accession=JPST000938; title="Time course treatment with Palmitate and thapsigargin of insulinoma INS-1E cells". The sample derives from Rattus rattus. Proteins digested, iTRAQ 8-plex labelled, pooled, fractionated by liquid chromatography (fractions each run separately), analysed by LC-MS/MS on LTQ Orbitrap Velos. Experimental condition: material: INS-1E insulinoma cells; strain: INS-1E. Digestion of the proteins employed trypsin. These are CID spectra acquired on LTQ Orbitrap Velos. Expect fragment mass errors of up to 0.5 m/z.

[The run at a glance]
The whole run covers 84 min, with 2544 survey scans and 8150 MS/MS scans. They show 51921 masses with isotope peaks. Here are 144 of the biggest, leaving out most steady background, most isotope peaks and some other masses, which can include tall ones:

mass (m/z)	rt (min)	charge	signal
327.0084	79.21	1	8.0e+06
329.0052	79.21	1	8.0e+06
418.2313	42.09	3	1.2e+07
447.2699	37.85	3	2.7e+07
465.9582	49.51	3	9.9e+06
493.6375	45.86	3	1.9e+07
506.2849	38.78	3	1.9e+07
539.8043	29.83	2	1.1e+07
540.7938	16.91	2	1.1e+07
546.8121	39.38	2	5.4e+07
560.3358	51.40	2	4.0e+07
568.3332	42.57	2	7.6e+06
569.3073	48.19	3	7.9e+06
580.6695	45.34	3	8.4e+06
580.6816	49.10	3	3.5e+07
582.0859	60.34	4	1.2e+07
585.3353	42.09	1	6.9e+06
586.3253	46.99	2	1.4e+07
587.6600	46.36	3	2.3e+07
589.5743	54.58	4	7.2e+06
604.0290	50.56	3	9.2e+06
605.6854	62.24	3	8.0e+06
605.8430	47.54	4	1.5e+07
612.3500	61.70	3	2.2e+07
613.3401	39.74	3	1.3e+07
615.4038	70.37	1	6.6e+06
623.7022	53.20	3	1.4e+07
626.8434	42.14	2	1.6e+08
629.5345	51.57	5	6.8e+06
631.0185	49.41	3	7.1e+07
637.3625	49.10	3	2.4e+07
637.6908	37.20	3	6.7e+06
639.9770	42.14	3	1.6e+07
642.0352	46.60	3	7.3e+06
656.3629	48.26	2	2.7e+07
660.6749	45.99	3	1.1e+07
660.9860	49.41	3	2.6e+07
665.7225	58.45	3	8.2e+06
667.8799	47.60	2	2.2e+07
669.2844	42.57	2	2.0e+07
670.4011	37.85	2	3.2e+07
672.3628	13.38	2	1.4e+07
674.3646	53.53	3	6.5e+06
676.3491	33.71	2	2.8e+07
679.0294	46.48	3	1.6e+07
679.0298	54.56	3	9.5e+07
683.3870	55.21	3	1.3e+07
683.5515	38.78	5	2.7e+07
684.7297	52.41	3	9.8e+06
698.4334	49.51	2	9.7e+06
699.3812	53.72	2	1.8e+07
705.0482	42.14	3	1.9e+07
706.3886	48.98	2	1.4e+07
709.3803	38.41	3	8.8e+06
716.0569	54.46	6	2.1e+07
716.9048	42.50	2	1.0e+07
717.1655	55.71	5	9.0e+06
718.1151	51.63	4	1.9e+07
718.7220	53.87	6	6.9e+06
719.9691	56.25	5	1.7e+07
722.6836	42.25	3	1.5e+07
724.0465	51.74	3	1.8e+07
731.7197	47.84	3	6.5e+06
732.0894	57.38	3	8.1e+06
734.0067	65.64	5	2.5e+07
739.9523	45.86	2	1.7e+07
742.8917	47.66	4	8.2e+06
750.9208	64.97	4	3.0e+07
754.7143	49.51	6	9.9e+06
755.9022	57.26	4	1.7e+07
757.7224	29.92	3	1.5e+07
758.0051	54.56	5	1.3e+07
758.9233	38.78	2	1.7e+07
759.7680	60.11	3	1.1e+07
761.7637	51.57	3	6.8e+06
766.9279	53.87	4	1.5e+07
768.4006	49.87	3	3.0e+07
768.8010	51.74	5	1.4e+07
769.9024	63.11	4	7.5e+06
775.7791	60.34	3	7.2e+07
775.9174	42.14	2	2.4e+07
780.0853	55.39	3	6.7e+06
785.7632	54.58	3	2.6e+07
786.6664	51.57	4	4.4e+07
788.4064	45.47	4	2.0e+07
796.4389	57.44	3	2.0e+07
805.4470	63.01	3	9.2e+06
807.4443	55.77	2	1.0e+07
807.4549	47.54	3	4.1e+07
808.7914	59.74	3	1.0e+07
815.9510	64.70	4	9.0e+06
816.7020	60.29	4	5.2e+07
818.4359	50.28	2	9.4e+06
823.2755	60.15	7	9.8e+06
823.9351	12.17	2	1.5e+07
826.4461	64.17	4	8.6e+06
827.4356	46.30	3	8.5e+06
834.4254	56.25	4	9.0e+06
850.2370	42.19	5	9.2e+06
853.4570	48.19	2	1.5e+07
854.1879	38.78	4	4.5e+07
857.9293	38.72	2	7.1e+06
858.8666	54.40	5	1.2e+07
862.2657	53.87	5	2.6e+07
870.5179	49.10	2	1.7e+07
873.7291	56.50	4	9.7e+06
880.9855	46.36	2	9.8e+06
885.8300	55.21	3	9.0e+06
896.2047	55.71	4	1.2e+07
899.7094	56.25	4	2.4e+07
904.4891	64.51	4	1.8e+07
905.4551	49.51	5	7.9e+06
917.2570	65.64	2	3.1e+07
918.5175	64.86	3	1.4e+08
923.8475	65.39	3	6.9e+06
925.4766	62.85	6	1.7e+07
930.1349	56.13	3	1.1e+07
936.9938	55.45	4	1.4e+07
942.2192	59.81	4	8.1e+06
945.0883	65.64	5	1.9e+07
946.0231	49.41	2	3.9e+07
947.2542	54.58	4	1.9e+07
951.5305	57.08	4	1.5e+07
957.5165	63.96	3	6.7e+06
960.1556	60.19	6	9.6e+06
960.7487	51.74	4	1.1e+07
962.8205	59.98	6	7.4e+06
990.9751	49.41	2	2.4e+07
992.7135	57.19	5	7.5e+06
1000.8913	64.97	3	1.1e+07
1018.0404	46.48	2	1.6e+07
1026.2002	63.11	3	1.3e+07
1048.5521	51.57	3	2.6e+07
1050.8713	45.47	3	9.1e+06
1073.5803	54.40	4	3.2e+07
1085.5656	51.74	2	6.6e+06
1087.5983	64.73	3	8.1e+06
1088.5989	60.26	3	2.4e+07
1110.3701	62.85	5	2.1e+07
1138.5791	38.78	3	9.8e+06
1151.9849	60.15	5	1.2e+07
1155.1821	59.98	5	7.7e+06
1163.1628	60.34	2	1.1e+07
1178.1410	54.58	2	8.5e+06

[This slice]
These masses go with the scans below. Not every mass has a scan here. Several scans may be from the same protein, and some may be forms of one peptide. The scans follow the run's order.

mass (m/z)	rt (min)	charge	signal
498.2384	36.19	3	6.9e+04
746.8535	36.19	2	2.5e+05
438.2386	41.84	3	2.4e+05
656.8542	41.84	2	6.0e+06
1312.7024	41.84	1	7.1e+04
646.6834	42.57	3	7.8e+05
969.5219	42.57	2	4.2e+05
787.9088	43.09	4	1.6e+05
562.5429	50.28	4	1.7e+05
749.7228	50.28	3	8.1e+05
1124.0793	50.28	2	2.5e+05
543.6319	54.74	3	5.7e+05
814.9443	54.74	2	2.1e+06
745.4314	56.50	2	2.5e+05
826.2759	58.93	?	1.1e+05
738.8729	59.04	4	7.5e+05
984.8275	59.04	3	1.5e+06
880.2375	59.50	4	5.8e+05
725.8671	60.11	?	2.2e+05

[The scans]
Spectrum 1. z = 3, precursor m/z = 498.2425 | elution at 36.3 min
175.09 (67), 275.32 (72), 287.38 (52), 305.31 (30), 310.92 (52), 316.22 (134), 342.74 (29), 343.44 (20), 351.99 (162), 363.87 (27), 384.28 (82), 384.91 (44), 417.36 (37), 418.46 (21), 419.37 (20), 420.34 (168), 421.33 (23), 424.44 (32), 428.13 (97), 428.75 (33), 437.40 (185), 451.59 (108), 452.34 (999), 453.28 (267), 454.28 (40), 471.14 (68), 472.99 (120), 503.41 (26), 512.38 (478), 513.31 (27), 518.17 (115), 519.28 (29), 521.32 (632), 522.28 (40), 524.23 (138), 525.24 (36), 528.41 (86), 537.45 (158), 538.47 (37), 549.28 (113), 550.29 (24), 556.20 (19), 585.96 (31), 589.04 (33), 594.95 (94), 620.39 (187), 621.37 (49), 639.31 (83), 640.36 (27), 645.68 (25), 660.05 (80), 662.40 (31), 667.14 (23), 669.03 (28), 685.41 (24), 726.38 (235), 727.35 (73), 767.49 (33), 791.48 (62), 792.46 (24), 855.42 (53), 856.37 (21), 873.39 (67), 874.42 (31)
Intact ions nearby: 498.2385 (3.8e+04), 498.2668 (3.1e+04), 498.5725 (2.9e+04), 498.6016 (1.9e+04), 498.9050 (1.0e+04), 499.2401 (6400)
Best candidate: (+304.21)-FPAM(+15.99)SDAYDR
Probability: 90%
Alternative assignments: none
From: Purine nucleoside phosphorylase (Pnp, P85973, Rattus norvegicus)
Assignments:
- 175.09: y1
- 363.87: y6(2+)
- 384.28: b4(2+)
- 428.13: b5(2+) or y7-H2O(2+)
- 437.40: y7(2+)
- 452.34: b1
- 453.28: y3
- 454.28: y3 isotope
- 472.99: y8(2+)
- 521.32: a2 or y9(2+)
- 524.23: y4
- 525.24: y4 isotope
- 549.28: b2
- 550.29: b2 isotope
- 620.39: b3
- 621.37: b3 isotope
- 639.31: y5
- 640.36: y5 isotope
- 660.05: b9(2+)
- 726.38: y6
- 727.35: y6 isotope
- 767.49: b4
- 873.39: y7
- 874.42: y7 isotope

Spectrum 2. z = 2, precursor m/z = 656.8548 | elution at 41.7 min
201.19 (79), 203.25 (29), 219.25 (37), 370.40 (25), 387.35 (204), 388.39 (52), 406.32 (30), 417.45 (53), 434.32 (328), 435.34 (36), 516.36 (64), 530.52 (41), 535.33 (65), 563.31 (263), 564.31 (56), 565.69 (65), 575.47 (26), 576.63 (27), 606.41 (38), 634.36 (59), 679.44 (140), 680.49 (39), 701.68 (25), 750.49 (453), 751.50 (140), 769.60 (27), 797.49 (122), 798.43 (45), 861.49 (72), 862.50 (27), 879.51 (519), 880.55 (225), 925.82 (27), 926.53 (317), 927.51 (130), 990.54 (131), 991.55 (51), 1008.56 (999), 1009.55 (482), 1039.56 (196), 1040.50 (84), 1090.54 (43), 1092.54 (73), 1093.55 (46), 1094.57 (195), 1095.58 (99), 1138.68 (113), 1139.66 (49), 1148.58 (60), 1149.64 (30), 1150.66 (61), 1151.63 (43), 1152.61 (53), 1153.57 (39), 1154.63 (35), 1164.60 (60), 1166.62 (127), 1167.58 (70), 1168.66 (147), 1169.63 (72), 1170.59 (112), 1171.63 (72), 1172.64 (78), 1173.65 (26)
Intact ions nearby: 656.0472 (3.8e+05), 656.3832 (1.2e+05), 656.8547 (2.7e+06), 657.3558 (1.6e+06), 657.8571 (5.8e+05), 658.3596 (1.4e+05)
Best candidate: (+304.21)-EEAYELVR
Probability: 99%
Alternative assignments: none
From: N(alpha)-acetyltransferase 15, NatA auxiliary subunit (Naa15, D3ZD89, Rattus norvegicus)
Assignments:
- 370.40: y3-NH3
- 387.35: y3
- 388.39: y3 isotope
- 406.32: a1
- 434.32: b1
- 435.34: b1 isotope
- 516.36: y4
- 535.33: a2
- 563.31: b2
- 564.31: b2 isotope
- 606.41: a3
- 634.36: b3
- 679.44: y5
- 680.49: y5 isotope
- 750.49: y6
- 751.50: y6 isotope
- 797.49: b4
- 798.43: b4 isotope
- 861.49: y7-H2O
- 879.51: y7
- 880.55: y7 isotope
- 926.53: b5
- 927.51: b5 isotope
- 1039.56: b6
- 1040.50: b6 isotope
- 1138.68: b7
- 1139.66: b7 isotope

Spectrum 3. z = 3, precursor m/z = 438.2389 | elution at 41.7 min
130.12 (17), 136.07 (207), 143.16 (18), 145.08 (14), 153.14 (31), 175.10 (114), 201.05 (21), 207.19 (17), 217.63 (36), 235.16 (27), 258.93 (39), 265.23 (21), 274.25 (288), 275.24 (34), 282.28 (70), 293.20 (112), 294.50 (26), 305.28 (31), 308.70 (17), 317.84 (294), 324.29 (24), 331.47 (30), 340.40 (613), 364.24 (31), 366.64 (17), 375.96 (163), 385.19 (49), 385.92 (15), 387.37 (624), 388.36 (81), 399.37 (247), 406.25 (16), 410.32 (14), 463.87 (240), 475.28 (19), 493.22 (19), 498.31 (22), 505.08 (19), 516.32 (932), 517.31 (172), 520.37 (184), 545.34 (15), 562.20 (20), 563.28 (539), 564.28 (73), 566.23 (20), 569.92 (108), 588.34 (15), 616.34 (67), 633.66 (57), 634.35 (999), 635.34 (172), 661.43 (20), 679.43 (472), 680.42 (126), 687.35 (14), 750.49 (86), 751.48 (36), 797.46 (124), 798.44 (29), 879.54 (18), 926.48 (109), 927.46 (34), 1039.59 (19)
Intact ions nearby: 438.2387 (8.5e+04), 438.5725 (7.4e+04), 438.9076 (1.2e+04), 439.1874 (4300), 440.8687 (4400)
Same neutral mass as scan 2, in a different charge state and at about the same time. The peaks in common include scan 2's b4, b5, b6, y3, y4, y5, y6 and y7.
Best candidate: (+304.21)-EEAYELVR
Probability: 99%
Alternative assignments: none
From: N(alpha)-acetyltransferase 15, NatA auxiliary subunit (Naa15, D3ZD89, Rattus norvegicus)
Assignments:
- 136.07: imm. Y
- 175.10: y1
- 258.93: y4(2+)
- 274.25: y2
- 317.84: b3(2+)
- 340.40: y5(2+)
- 375.96: y6(2+)
- 387.37: y3
- 388.36: y3 isotope
- 399.37: b4(2+)
- 463.87: b5(2+)
- 498.31: y4-H2O
- 516.32: y4
- 517.31: y4 isotope
- 520.37: b6(2+)
- 563.28: b2
- 564.28: b2 isotope
- 569.92: b7(2+)
- 616.34: b3-H2O
- 634.35: b3
- 635.34: b3 isotope
- 661.43: y5-H2O
- 679.43: y5
- 680.42: y5 isotope
- 750.49: y6
- 751.48: y6 isotope
- 797.46: b4
- 798.44: b4 isotope
- 879.54: y7
- 926.48: b5
- 927.46: b5 isotope
- 1039.59: b6

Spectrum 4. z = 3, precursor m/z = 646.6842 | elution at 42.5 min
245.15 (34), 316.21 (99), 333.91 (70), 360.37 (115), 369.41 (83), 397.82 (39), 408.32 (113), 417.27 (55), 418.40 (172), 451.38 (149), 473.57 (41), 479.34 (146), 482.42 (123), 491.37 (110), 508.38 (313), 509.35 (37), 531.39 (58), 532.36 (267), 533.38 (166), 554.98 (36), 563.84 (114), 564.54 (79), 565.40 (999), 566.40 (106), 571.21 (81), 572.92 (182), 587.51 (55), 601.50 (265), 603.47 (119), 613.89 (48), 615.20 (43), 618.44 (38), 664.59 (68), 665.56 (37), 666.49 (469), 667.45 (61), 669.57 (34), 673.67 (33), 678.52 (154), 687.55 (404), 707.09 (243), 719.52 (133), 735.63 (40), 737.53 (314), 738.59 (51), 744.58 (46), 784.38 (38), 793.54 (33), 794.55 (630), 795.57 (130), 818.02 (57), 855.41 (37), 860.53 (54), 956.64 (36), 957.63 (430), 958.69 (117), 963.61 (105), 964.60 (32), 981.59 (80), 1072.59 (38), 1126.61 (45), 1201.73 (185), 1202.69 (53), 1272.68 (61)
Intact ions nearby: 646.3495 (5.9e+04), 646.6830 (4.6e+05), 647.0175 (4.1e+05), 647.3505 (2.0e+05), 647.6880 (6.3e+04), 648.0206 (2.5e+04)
Best candidate: (+304.21)-INVYYN(+0.98)EATGGK(+304.21)
Probability: 98%
Alternative assignments: none
From: Tubulin beta-4B chain (Tubb4b, Q6P9T8, Rattus norvegicus)
Assignments:
- 333.91: y4(2+)
- 369.41: y5(2+)
- 418.40: b1
- 451.38: y1
- 479.34: b5(2+)
- 482.42: y7-H2O(2+)
- 491.37: y7(2+) or y2-NH3
- 508.38: y2
- 509.35: y2 isotope
- 532.36: b2
- 563.84: y8-H2O(2+)
- 565.40: y3
- 566.40: y3 isotope
- 572.92: y8(2+)
- 601.50: b7(2+)
- 603.47: a3
- 666.49: y4
- 667.45: y4 isotope
- 678.52: b9-H2O(2+)
- 687.55: b9(2+)
- 707.09: b10-H2O(2+)
- 719.52: y5-H2O
- 735.63: b11-H2O(2+)
- 737.53: y5
- 738.59: y5 isotope
- 744.58: b11(2+)
- 794.55: b4
- 795.57: b4 isotope
- 957.63: b5
- 958.69: b5 isotope
- 963.61: y7-H2O
- 981.59: y7
- 1072.59: b6
- 1126.61: y8-H2O
- 1201.73: b7
- 1202.69: b7 isotope
- 1272.68: b8

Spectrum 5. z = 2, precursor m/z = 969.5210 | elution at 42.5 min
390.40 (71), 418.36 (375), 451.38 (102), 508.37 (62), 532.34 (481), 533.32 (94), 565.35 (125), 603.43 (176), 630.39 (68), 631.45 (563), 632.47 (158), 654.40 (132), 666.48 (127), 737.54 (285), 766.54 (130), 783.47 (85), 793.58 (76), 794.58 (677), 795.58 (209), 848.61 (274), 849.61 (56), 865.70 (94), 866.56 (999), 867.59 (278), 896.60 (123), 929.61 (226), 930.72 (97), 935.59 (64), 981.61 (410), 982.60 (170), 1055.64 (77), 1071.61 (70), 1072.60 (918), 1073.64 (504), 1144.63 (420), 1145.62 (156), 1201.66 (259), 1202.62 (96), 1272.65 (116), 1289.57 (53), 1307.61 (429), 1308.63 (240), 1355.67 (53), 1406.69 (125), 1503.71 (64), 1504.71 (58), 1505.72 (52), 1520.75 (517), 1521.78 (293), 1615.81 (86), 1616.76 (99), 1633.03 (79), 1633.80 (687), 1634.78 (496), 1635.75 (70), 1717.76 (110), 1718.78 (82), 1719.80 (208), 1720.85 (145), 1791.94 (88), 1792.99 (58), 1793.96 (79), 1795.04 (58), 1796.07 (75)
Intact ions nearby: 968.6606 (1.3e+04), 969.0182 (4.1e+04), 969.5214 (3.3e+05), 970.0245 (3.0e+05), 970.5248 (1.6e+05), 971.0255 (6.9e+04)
Same neutral mass as scan 4, at another charge and at about the same time. The peaks in common include that scan's b7, b8, y1, y2, y3, y4, y5 and y7.
Best candidate: (+304.21)-INVYYN(+0.98)EATGGK(+304.21)
Probability: 99%
Alternative assignments: none
From: Tubulin beta-4B chain (Tubb4b, Q6P9T8, Rattus norvegicus)
Assignments:
- 390.40: a1
- 418.36: b1
- 451.38: y1
- 508.37: y2
- 532.34: b2
- 533.32: b2 isotope
- 565.35: y3
- 603.43: a3
- 631.45: b3
- 632.47: b3 isotope
- 654.40: y9(2+)
- 666.48: y4
- 737.54: y5
- 766.54: a4
- 794.58: b4
- 795.58: b4 isotope
- 848.61: y6-H2O
- 849.61: y6-H2O isotope
- 866.56: y6
- 867.59: y6 isotope
- 929.61: a5
- 981.61: y7
- 982.60: y7 isotope
- 1055.64: b6-NH3
- 1072.60: b6
- 1073.64: b6 isotope
- 1144.63: y8
- 1145.62: y8 isotope
- 1201.66: b7
- 1202.62: b7 isotope
- 1272.65: b8
- 1289.57: y9-H2O
- 1307.61: y9
- 1308.63: y9 isotope
- 1355.67: b9-H2O
- 1406.69: y10
- 1503.71: y11-NH3
- 1504.71: y11-NH3 isotope
- 1520.75: y11
- 1521.78: y11 isotope

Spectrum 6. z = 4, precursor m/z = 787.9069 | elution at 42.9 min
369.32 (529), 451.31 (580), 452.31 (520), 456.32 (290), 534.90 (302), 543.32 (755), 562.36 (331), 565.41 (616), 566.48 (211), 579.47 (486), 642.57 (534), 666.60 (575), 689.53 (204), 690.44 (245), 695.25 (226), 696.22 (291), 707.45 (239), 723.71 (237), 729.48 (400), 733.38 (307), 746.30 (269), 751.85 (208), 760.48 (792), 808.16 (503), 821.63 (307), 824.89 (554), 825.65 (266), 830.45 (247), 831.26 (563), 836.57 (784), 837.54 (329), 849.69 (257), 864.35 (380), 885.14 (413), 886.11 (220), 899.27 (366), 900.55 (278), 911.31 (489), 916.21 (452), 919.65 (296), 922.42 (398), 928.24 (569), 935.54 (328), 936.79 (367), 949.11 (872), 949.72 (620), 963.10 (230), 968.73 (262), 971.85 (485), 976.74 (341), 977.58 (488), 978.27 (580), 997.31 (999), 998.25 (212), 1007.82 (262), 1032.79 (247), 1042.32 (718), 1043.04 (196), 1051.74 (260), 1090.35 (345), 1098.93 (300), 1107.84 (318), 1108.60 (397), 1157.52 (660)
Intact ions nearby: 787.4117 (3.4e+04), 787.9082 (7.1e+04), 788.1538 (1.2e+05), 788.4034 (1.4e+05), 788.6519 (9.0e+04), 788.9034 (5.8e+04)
Best candidate: (+304.21)-VSSTERPADFSTDASSASLVEQQK(+304.21)
Probability: 99%
Alternative assignments: none
From: Death-inducer obliterator 1 (Dido1, A0A8I5ZXE0, Rattus norvegicus)
Assignments:
- 451.31: y1
- 579.47: y2
- 689.53: y3-H2O
- 690.44: y3-NH3
- 707.45: y3
- 836.57: y4
- 837.54: y4 isotope
- 849.69: b13(2+)
- 885.14: b14(2+)
- 919.65: b15-H2O(2+)
- 935.54: y5
- 963.10: b16-H2O(2+)
- 1007.82: b17(2+)
- 1107.84: b19(2+)
- 1157.52: b20(2+)

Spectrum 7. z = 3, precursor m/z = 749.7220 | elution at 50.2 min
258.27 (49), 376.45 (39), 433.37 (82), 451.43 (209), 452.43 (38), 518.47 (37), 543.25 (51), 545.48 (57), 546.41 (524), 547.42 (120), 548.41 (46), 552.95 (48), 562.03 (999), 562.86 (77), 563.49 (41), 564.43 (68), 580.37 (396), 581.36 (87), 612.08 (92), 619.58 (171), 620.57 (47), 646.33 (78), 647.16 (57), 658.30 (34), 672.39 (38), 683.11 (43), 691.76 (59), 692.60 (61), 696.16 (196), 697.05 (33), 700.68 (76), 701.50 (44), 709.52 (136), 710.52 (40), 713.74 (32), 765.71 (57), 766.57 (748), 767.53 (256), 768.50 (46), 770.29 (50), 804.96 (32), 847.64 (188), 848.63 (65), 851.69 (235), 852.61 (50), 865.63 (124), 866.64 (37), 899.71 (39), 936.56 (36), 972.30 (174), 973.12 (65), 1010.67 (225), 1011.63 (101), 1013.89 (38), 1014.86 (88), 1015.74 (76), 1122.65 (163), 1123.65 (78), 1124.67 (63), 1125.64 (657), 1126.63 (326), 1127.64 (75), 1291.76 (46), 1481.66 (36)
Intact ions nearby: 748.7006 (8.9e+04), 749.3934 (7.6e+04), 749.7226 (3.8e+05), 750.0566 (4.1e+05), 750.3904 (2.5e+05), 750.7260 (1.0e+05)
Best candidate: (+304.21)-AGLPGFYDPC(+57.02)VGEEK(+304.21)
Probability: 99%
Alternative assignments: none
From: DnaJ homolog subfamily C member 11 (Dnajc11, A6IUF7, Rattus norvegicus)
Assignments:
- 376.45: b1
- 433.37: b2 or y1-H2O
- 451.43: y1
- 452.43: y1 isotope
- 518.47: a3
- 546.41: b3
- 547.42: b3 isotope
- 552.95: y7-H2O(2+)
- 562.03: y7(2+)
- 580.37: y2
- 581.36: y2 isotope
- 612.08: b9(2+)
- 619.58: y8(2+)
- 683.11: b10-H2O(2+)
- 709.52: y3
- 710.52: y3 isotope
- 766.57: y4
- 767.53: y4 isotope
- 847.64: b6
- 851.69: y12(2+)
- 865.63: y5
- 866.64: y5 isotope
- 936.56: y14(2+)
- 1010.67: b7
- 1011.63: b7 isotope
- 1122.65: y7
- 1123.65: y7 isotope
- 1125.64: b8
- 1126.63: b8 isotope

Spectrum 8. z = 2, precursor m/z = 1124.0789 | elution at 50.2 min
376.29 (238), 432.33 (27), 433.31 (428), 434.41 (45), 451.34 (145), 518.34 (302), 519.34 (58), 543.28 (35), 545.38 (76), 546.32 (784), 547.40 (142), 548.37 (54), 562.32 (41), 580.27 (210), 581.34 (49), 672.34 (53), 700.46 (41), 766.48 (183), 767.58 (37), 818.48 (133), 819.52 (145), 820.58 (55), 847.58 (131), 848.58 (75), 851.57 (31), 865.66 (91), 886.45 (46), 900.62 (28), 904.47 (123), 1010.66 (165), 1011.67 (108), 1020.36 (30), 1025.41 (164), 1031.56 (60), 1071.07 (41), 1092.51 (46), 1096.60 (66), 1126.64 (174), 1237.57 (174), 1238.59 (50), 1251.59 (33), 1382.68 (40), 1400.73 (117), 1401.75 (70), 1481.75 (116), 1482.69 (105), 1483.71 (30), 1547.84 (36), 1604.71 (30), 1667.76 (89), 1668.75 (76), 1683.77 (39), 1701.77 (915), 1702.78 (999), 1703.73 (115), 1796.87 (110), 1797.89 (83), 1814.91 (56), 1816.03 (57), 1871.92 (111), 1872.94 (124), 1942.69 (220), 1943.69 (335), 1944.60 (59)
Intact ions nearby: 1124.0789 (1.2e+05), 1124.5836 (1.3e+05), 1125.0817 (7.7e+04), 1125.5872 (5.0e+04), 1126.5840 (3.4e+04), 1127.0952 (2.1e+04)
The same neutral mass as scan 7, in a different charge state and at about the same time. The peaks in common include scan 7's b3, b6, b7, y1, y2, y4, y5 and y12(2+).
Best candidate: (+304.21)-AGLPGFYDPC(+57.02)VGEEK(+304.21)
Probability: 99%
Alternative assignments: none
From: DnaJ homolog subfamily C member 11 (Dnajc11, A6IUF7, Rattus norvegicus)
Assignments:
- 376.29: b1
- 433.31: b2
- 434.41: b2 isotope
- 451.34: y1
- 518.34: a3
- 546.32: b3
- 547.40: b3 isotope
- 562.32: y2-H2O
- 580.27: y2
- 581.34: y2 isotope
- 672.34: a5
- 700.46: b5
- 766.48: y4
- 767.58: y4 isotope
- 819.52: a6
- 847.58: b6
- 848.58: b6 isotope
- 851.57: y12(2+)
- 865.66: y5
- 1010.66: b7
- 1011.67: b7 isotope
- 1025.41: y6
- 1237.57: y8
- 1238.59: y8 isotope
- 1400.73: y9
- 1401.75: y9 isotope
- 1481.75: b11
- 1482.69: b11 isotope
- 1547.84: y10
- 1604.71: y11
- 1667.76: b13
- 1668.75: b13 isotope
- 1683.77: y12-H2O
- 1701.77: y12
- 1702.78: y12 isotope
- 1796.87: b14
- 1814.91: y13
- 1816.03: y13 isotope
- 1871.92: y14
- 1872.94: y14 isotope

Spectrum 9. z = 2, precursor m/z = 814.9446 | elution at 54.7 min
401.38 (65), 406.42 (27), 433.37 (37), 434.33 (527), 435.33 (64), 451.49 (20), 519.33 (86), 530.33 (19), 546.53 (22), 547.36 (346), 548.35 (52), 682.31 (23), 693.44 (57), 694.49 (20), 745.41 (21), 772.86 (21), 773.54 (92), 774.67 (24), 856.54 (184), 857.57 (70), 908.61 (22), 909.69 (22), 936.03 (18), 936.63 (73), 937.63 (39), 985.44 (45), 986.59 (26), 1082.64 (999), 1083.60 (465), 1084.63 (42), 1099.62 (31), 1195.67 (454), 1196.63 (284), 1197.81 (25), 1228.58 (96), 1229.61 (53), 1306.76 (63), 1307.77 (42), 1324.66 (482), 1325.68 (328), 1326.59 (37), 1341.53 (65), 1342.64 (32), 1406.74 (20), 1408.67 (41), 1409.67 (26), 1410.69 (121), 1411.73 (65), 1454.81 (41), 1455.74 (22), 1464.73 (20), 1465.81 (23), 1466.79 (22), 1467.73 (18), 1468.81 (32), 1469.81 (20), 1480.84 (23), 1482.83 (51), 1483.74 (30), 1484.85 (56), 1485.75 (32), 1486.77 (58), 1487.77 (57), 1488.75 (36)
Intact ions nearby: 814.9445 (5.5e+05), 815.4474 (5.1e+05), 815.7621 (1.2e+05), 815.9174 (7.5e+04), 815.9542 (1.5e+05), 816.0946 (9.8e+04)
Best candidate: (+304.21)-ELPEYYELIR
Probability: 99%
Alternative assignments: none
From: SWI/SNF-related matrix-associated actin-dependent regulator of chromatin subfamily A member 4 (Smarca4, Q8K1P7, Rattus norvegicus)
Assignments:
- 401.38: y3
- 406.42: a1
- 434.33: b1
- 435.33: b1 isotope
- 519.33: a2
- 547.36: b2
- 548.35: b2 isotope
- 693.44: y5
- 694.49: y5 isotope
- 745.41: a4
- 773.54: b4
- 774.67: b4 isotope
- 856.54: y6
- 857.57: y6 isotope
- 908.61: a5
- 936.63: b5
- 937.63: b5 isotope
- 1082.64: y8
- 1083.60: y8 isotope
- 1099.62: b6
- 1195.67: y9
- 1196.63: y9 isotope
- 1228.58: b7
- 1229.61: b7 isotope
- 1454.81: b9
- 1455.74: b9 isotope

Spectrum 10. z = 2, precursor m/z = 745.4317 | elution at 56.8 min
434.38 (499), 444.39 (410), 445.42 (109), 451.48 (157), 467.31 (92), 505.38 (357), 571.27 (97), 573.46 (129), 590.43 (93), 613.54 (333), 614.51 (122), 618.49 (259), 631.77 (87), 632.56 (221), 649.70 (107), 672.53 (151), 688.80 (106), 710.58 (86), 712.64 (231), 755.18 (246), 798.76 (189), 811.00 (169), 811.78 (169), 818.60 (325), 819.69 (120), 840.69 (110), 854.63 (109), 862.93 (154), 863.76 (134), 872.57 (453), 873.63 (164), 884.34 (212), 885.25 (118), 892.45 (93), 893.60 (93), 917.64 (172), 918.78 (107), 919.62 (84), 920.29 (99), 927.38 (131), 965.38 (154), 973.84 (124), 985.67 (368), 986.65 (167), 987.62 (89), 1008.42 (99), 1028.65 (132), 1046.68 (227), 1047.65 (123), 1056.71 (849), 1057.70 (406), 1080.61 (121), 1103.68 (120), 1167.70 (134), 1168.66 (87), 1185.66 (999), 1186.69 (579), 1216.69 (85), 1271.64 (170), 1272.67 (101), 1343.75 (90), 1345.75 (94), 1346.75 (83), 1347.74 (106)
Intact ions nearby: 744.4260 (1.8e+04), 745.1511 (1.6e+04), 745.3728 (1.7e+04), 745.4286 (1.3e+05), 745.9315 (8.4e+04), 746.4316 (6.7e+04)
Best candidate: (+304.21)-EALEAVEGLVR
Probability: 99%
Alternative assignments: none
From: Cytoskeleton-associated protein 5 (Ckap5, A0A8I6ALB1, Rattus norvegicus)
Assignments:
- 434.38: b1
- 444.39: y4
- 445.42: y4 isotope
- 505.38: b2
- 573.46: y5
- 590.43: a3
- 618.49: b3
- 672.53: y6
- 818.60: b5
- 819.69: b5 isotope
- 872.57: y8
- 873.63: y8 isotope
- 917.64: b6
- 918.78: b6 isotope
- 985.67: y9
- 986.65: y9 isotope
- 1028.65: b7-H2O
- 1046.68: b7
- 1047.65: b7 isotope
- 1056.71: y10
- 1057.70: y10 isotope
- 1103.68: b8
- 1216.69: b9

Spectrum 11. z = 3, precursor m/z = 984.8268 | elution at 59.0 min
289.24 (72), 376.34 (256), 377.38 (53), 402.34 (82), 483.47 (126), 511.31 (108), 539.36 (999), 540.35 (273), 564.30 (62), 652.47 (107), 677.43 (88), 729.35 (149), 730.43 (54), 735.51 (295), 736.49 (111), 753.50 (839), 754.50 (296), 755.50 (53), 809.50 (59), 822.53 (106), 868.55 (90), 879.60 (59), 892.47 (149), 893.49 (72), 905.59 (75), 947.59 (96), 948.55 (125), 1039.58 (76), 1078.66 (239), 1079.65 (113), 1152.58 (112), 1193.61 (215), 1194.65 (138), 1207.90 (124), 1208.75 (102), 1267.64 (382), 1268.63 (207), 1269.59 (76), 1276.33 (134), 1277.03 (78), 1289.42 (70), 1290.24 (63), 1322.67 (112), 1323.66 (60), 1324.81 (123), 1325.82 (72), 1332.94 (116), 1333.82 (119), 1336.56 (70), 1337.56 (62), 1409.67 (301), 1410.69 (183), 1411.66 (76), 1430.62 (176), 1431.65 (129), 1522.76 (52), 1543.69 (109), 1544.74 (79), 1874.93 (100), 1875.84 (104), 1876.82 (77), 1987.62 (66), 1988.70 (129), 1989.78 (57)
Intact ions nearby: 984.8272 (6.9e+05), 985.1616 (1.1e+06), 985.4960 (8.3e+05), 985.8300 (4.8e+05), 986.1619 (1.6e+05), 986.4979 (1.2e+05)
Best candidate: (+304.21)-AYPVSGC(+57.02)LDYLSEDLPDTIHIGGR
Probability: 99%
Alternative assignments: none
From: Death-inducer obliterator 1 (Dido1, A0A8I5ZXE0, Rattus norvegicus)
Assignments:
- 289.24: y3
- 376.34: b1
- 402.34: y4
- 483.47: y9(2+)
- 511.31: a2
- 539.36: y5 or b2
- 652.47: y6
- 735.51: b4
- 753.50: y7
- 754.50: y7 isotope
- 822.53: b5
- 868.55: y8
- 879.60: b6
- 947.59: y9-H2O
- 948.55: y9-NH3 or y17-H2O(2+)
- 1039.58: b7
- 1078.66: y10
- 1079.65: y10 isotope
- 1152.58: b8
- 1193.61: y11
- 1194.65: y11 isotope
- 1207.90: y22(2+) or b19(2+)
- 1267.64: b9
- 1268.63: b9 isotope
- 1276.33: b20(2+)
- 1289.42: y23(2+)
- 1322.67: y12
- 1332.94: b21(2+)
- 1409.67: y13
- 1410.69: y13 isotope
- 1430.62: b10
- 1431.65: b10 isotope
- 1522.76: y14
- 1543.69: b11
- 1544.74: b11 isotope
- 1874.93: b14
- 1875.84: b14 isotope

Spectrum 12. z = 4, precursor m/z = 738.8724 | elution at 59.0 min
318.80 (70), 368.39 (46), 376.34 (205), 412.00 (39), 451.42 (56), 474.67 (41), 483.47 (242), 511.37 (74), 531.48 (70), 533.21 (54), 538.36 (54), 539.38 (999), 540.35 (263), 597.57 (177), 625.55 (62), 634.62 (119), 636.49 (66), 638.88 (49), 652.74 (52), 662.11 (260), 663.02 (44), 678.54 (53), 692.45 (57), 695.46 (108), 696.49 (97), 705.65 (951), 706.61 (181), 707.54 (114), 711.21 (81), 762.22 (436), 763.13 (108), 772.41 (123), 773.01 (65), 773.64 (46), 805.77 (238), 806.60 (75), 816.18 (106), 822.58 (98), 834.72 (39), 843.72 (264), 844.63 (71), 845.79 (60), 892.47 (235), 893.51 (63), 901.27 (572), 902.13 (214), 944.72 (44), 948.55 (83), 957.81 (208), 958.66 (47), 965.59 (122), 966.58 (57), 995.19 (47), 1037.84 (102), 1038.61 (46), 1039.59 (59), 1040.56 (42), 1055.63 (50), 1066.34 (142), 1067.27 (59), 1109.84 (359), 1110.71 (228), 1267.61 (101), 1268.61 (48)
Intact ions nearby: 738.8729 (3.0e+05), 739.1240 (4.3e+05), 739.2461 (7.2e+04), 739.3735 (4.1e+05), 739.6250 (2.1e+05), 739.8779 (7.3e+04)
The same neutral mass as scan 11, at another charge and at about the same time. The peaks in common include scan 11's b1, b5, b7, b9 and y9(2+).
Best candidate: (+304.21)-AYPVSGC(+57.02)LDYLSEDLPDTIHIGGR
Probability: 99%
Alternative assignments: none
From: Death-inducer obliterator 1 (Dido1, A0A8I5ZXE0, Rattus norvegicus)
Assignments:
- 376.34: b1
- 483.47: y9(2+)
- 511.37: a2
- 539.38: y5 or b2
- 597.57: y11(2+)
- 634.62: b9(2+) or y6-H2O
- 636.49: b3
- 662.11: y12(2+)
- 705.65: y13(2+)
- 711.21: y19(3+)
- 762.22: y14(2+)
- 805.77: y22(3+)
- 816.18: b12(2+)
- 822.58: b5
- 843.72: y15(2+)
- 901.27: y16(2+)
- 948.55: y9-NH3 or y17-H2O(2+)
- 957.81: y17(2+)
- 965.59: y9
- 966.58: y9 isotope
- 1037.84: y18(2+)
- 1039.59: b7
- 1040.56: b7 isotope
- 1066.34: y19(2+)
- 1109.84: y20(2+)
- 1267.61: b9
- 1268.61: b9 isotope

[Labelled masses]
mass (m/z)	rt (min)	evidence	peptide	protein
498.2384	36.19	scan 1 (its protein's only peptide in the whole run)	(+304.21)-FPAM(+15.99)SDAYDR	Pnp (rests on one peptide)
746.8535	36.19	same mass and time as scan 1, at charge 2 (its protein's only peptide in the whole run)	(+304.21)-FPAM(+15.99)SDAYDR	Pnp (rests on one peptide)
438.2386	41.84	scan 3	(+304.21)-EEAYELVR	Naa15
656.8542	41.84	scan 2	(+304.21)-EEAYELVR	Naa15
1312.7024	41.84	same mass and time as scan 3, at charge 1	(+304.21)-EEAYELVR	Naa15
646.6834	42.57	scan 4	(+304.21)-INVYYN(+0.98)EATGGK(+304.21)	Tubb4b
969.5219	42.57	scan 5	(+304.21)-INVYYN(+0.98)EATGGK(+304.21)	Tubb4b
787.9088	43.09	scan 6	(+304.21)-VSSTERPADFSTDASSASLVEQQK(+304.21)	Dido1
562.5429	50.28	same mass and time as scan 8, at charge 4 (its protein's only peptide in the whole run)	(+304.21)-AGLPGFYDPC(+57.02)VGEEK(+304.21)	Dnajc11 (rests on one peptide)
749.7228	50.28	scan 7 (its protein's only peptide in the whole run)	(+304.21)-AGLPGFYDPC(+57.02)VGEEK(+304.21)	Dnajc11 (rests on one peptide)
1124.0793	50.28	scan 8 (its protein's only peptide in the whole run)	(+304.21)-AGLPGFYDPC(+57.02)VGEEK(+304.21)	Dnajc11 (rests on one peptide)
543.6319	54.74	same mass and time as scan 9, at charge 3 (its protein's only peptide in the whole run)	(+304.21)-ELPEYYELIR	Smarca4 (rests on one peptide)
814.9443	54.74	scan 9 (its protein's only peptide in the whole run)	(+304.21)-ELPEYYELIR	Smarca4 (rests on one peptide)
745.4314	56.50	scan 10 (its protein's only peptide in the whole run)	(+304.21)-EALEAVEGLVR	Ckap5 (rests on one peptide)
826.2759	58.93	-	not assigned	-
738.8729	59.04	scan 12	(+304.21)-AYPVSGC(+57.02)LDYLSEDLPDTIHIGGR	Dido1
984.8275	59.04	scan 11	(+304.21)-AYPVSGC(+57.02)LDYLSEDLPDTIHIGGR	Dido1
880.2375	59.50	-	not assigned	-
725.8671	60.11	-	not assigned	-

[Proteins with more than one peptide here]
- Scans 6, 11 and 12: 2 peptides of Death-inducer obliterator 1 (Dido1, A0A8I5ZXE0, Rattus norvegicus). These scans cover residues 1070-1093 and 1449-1472 of its 2258 residues.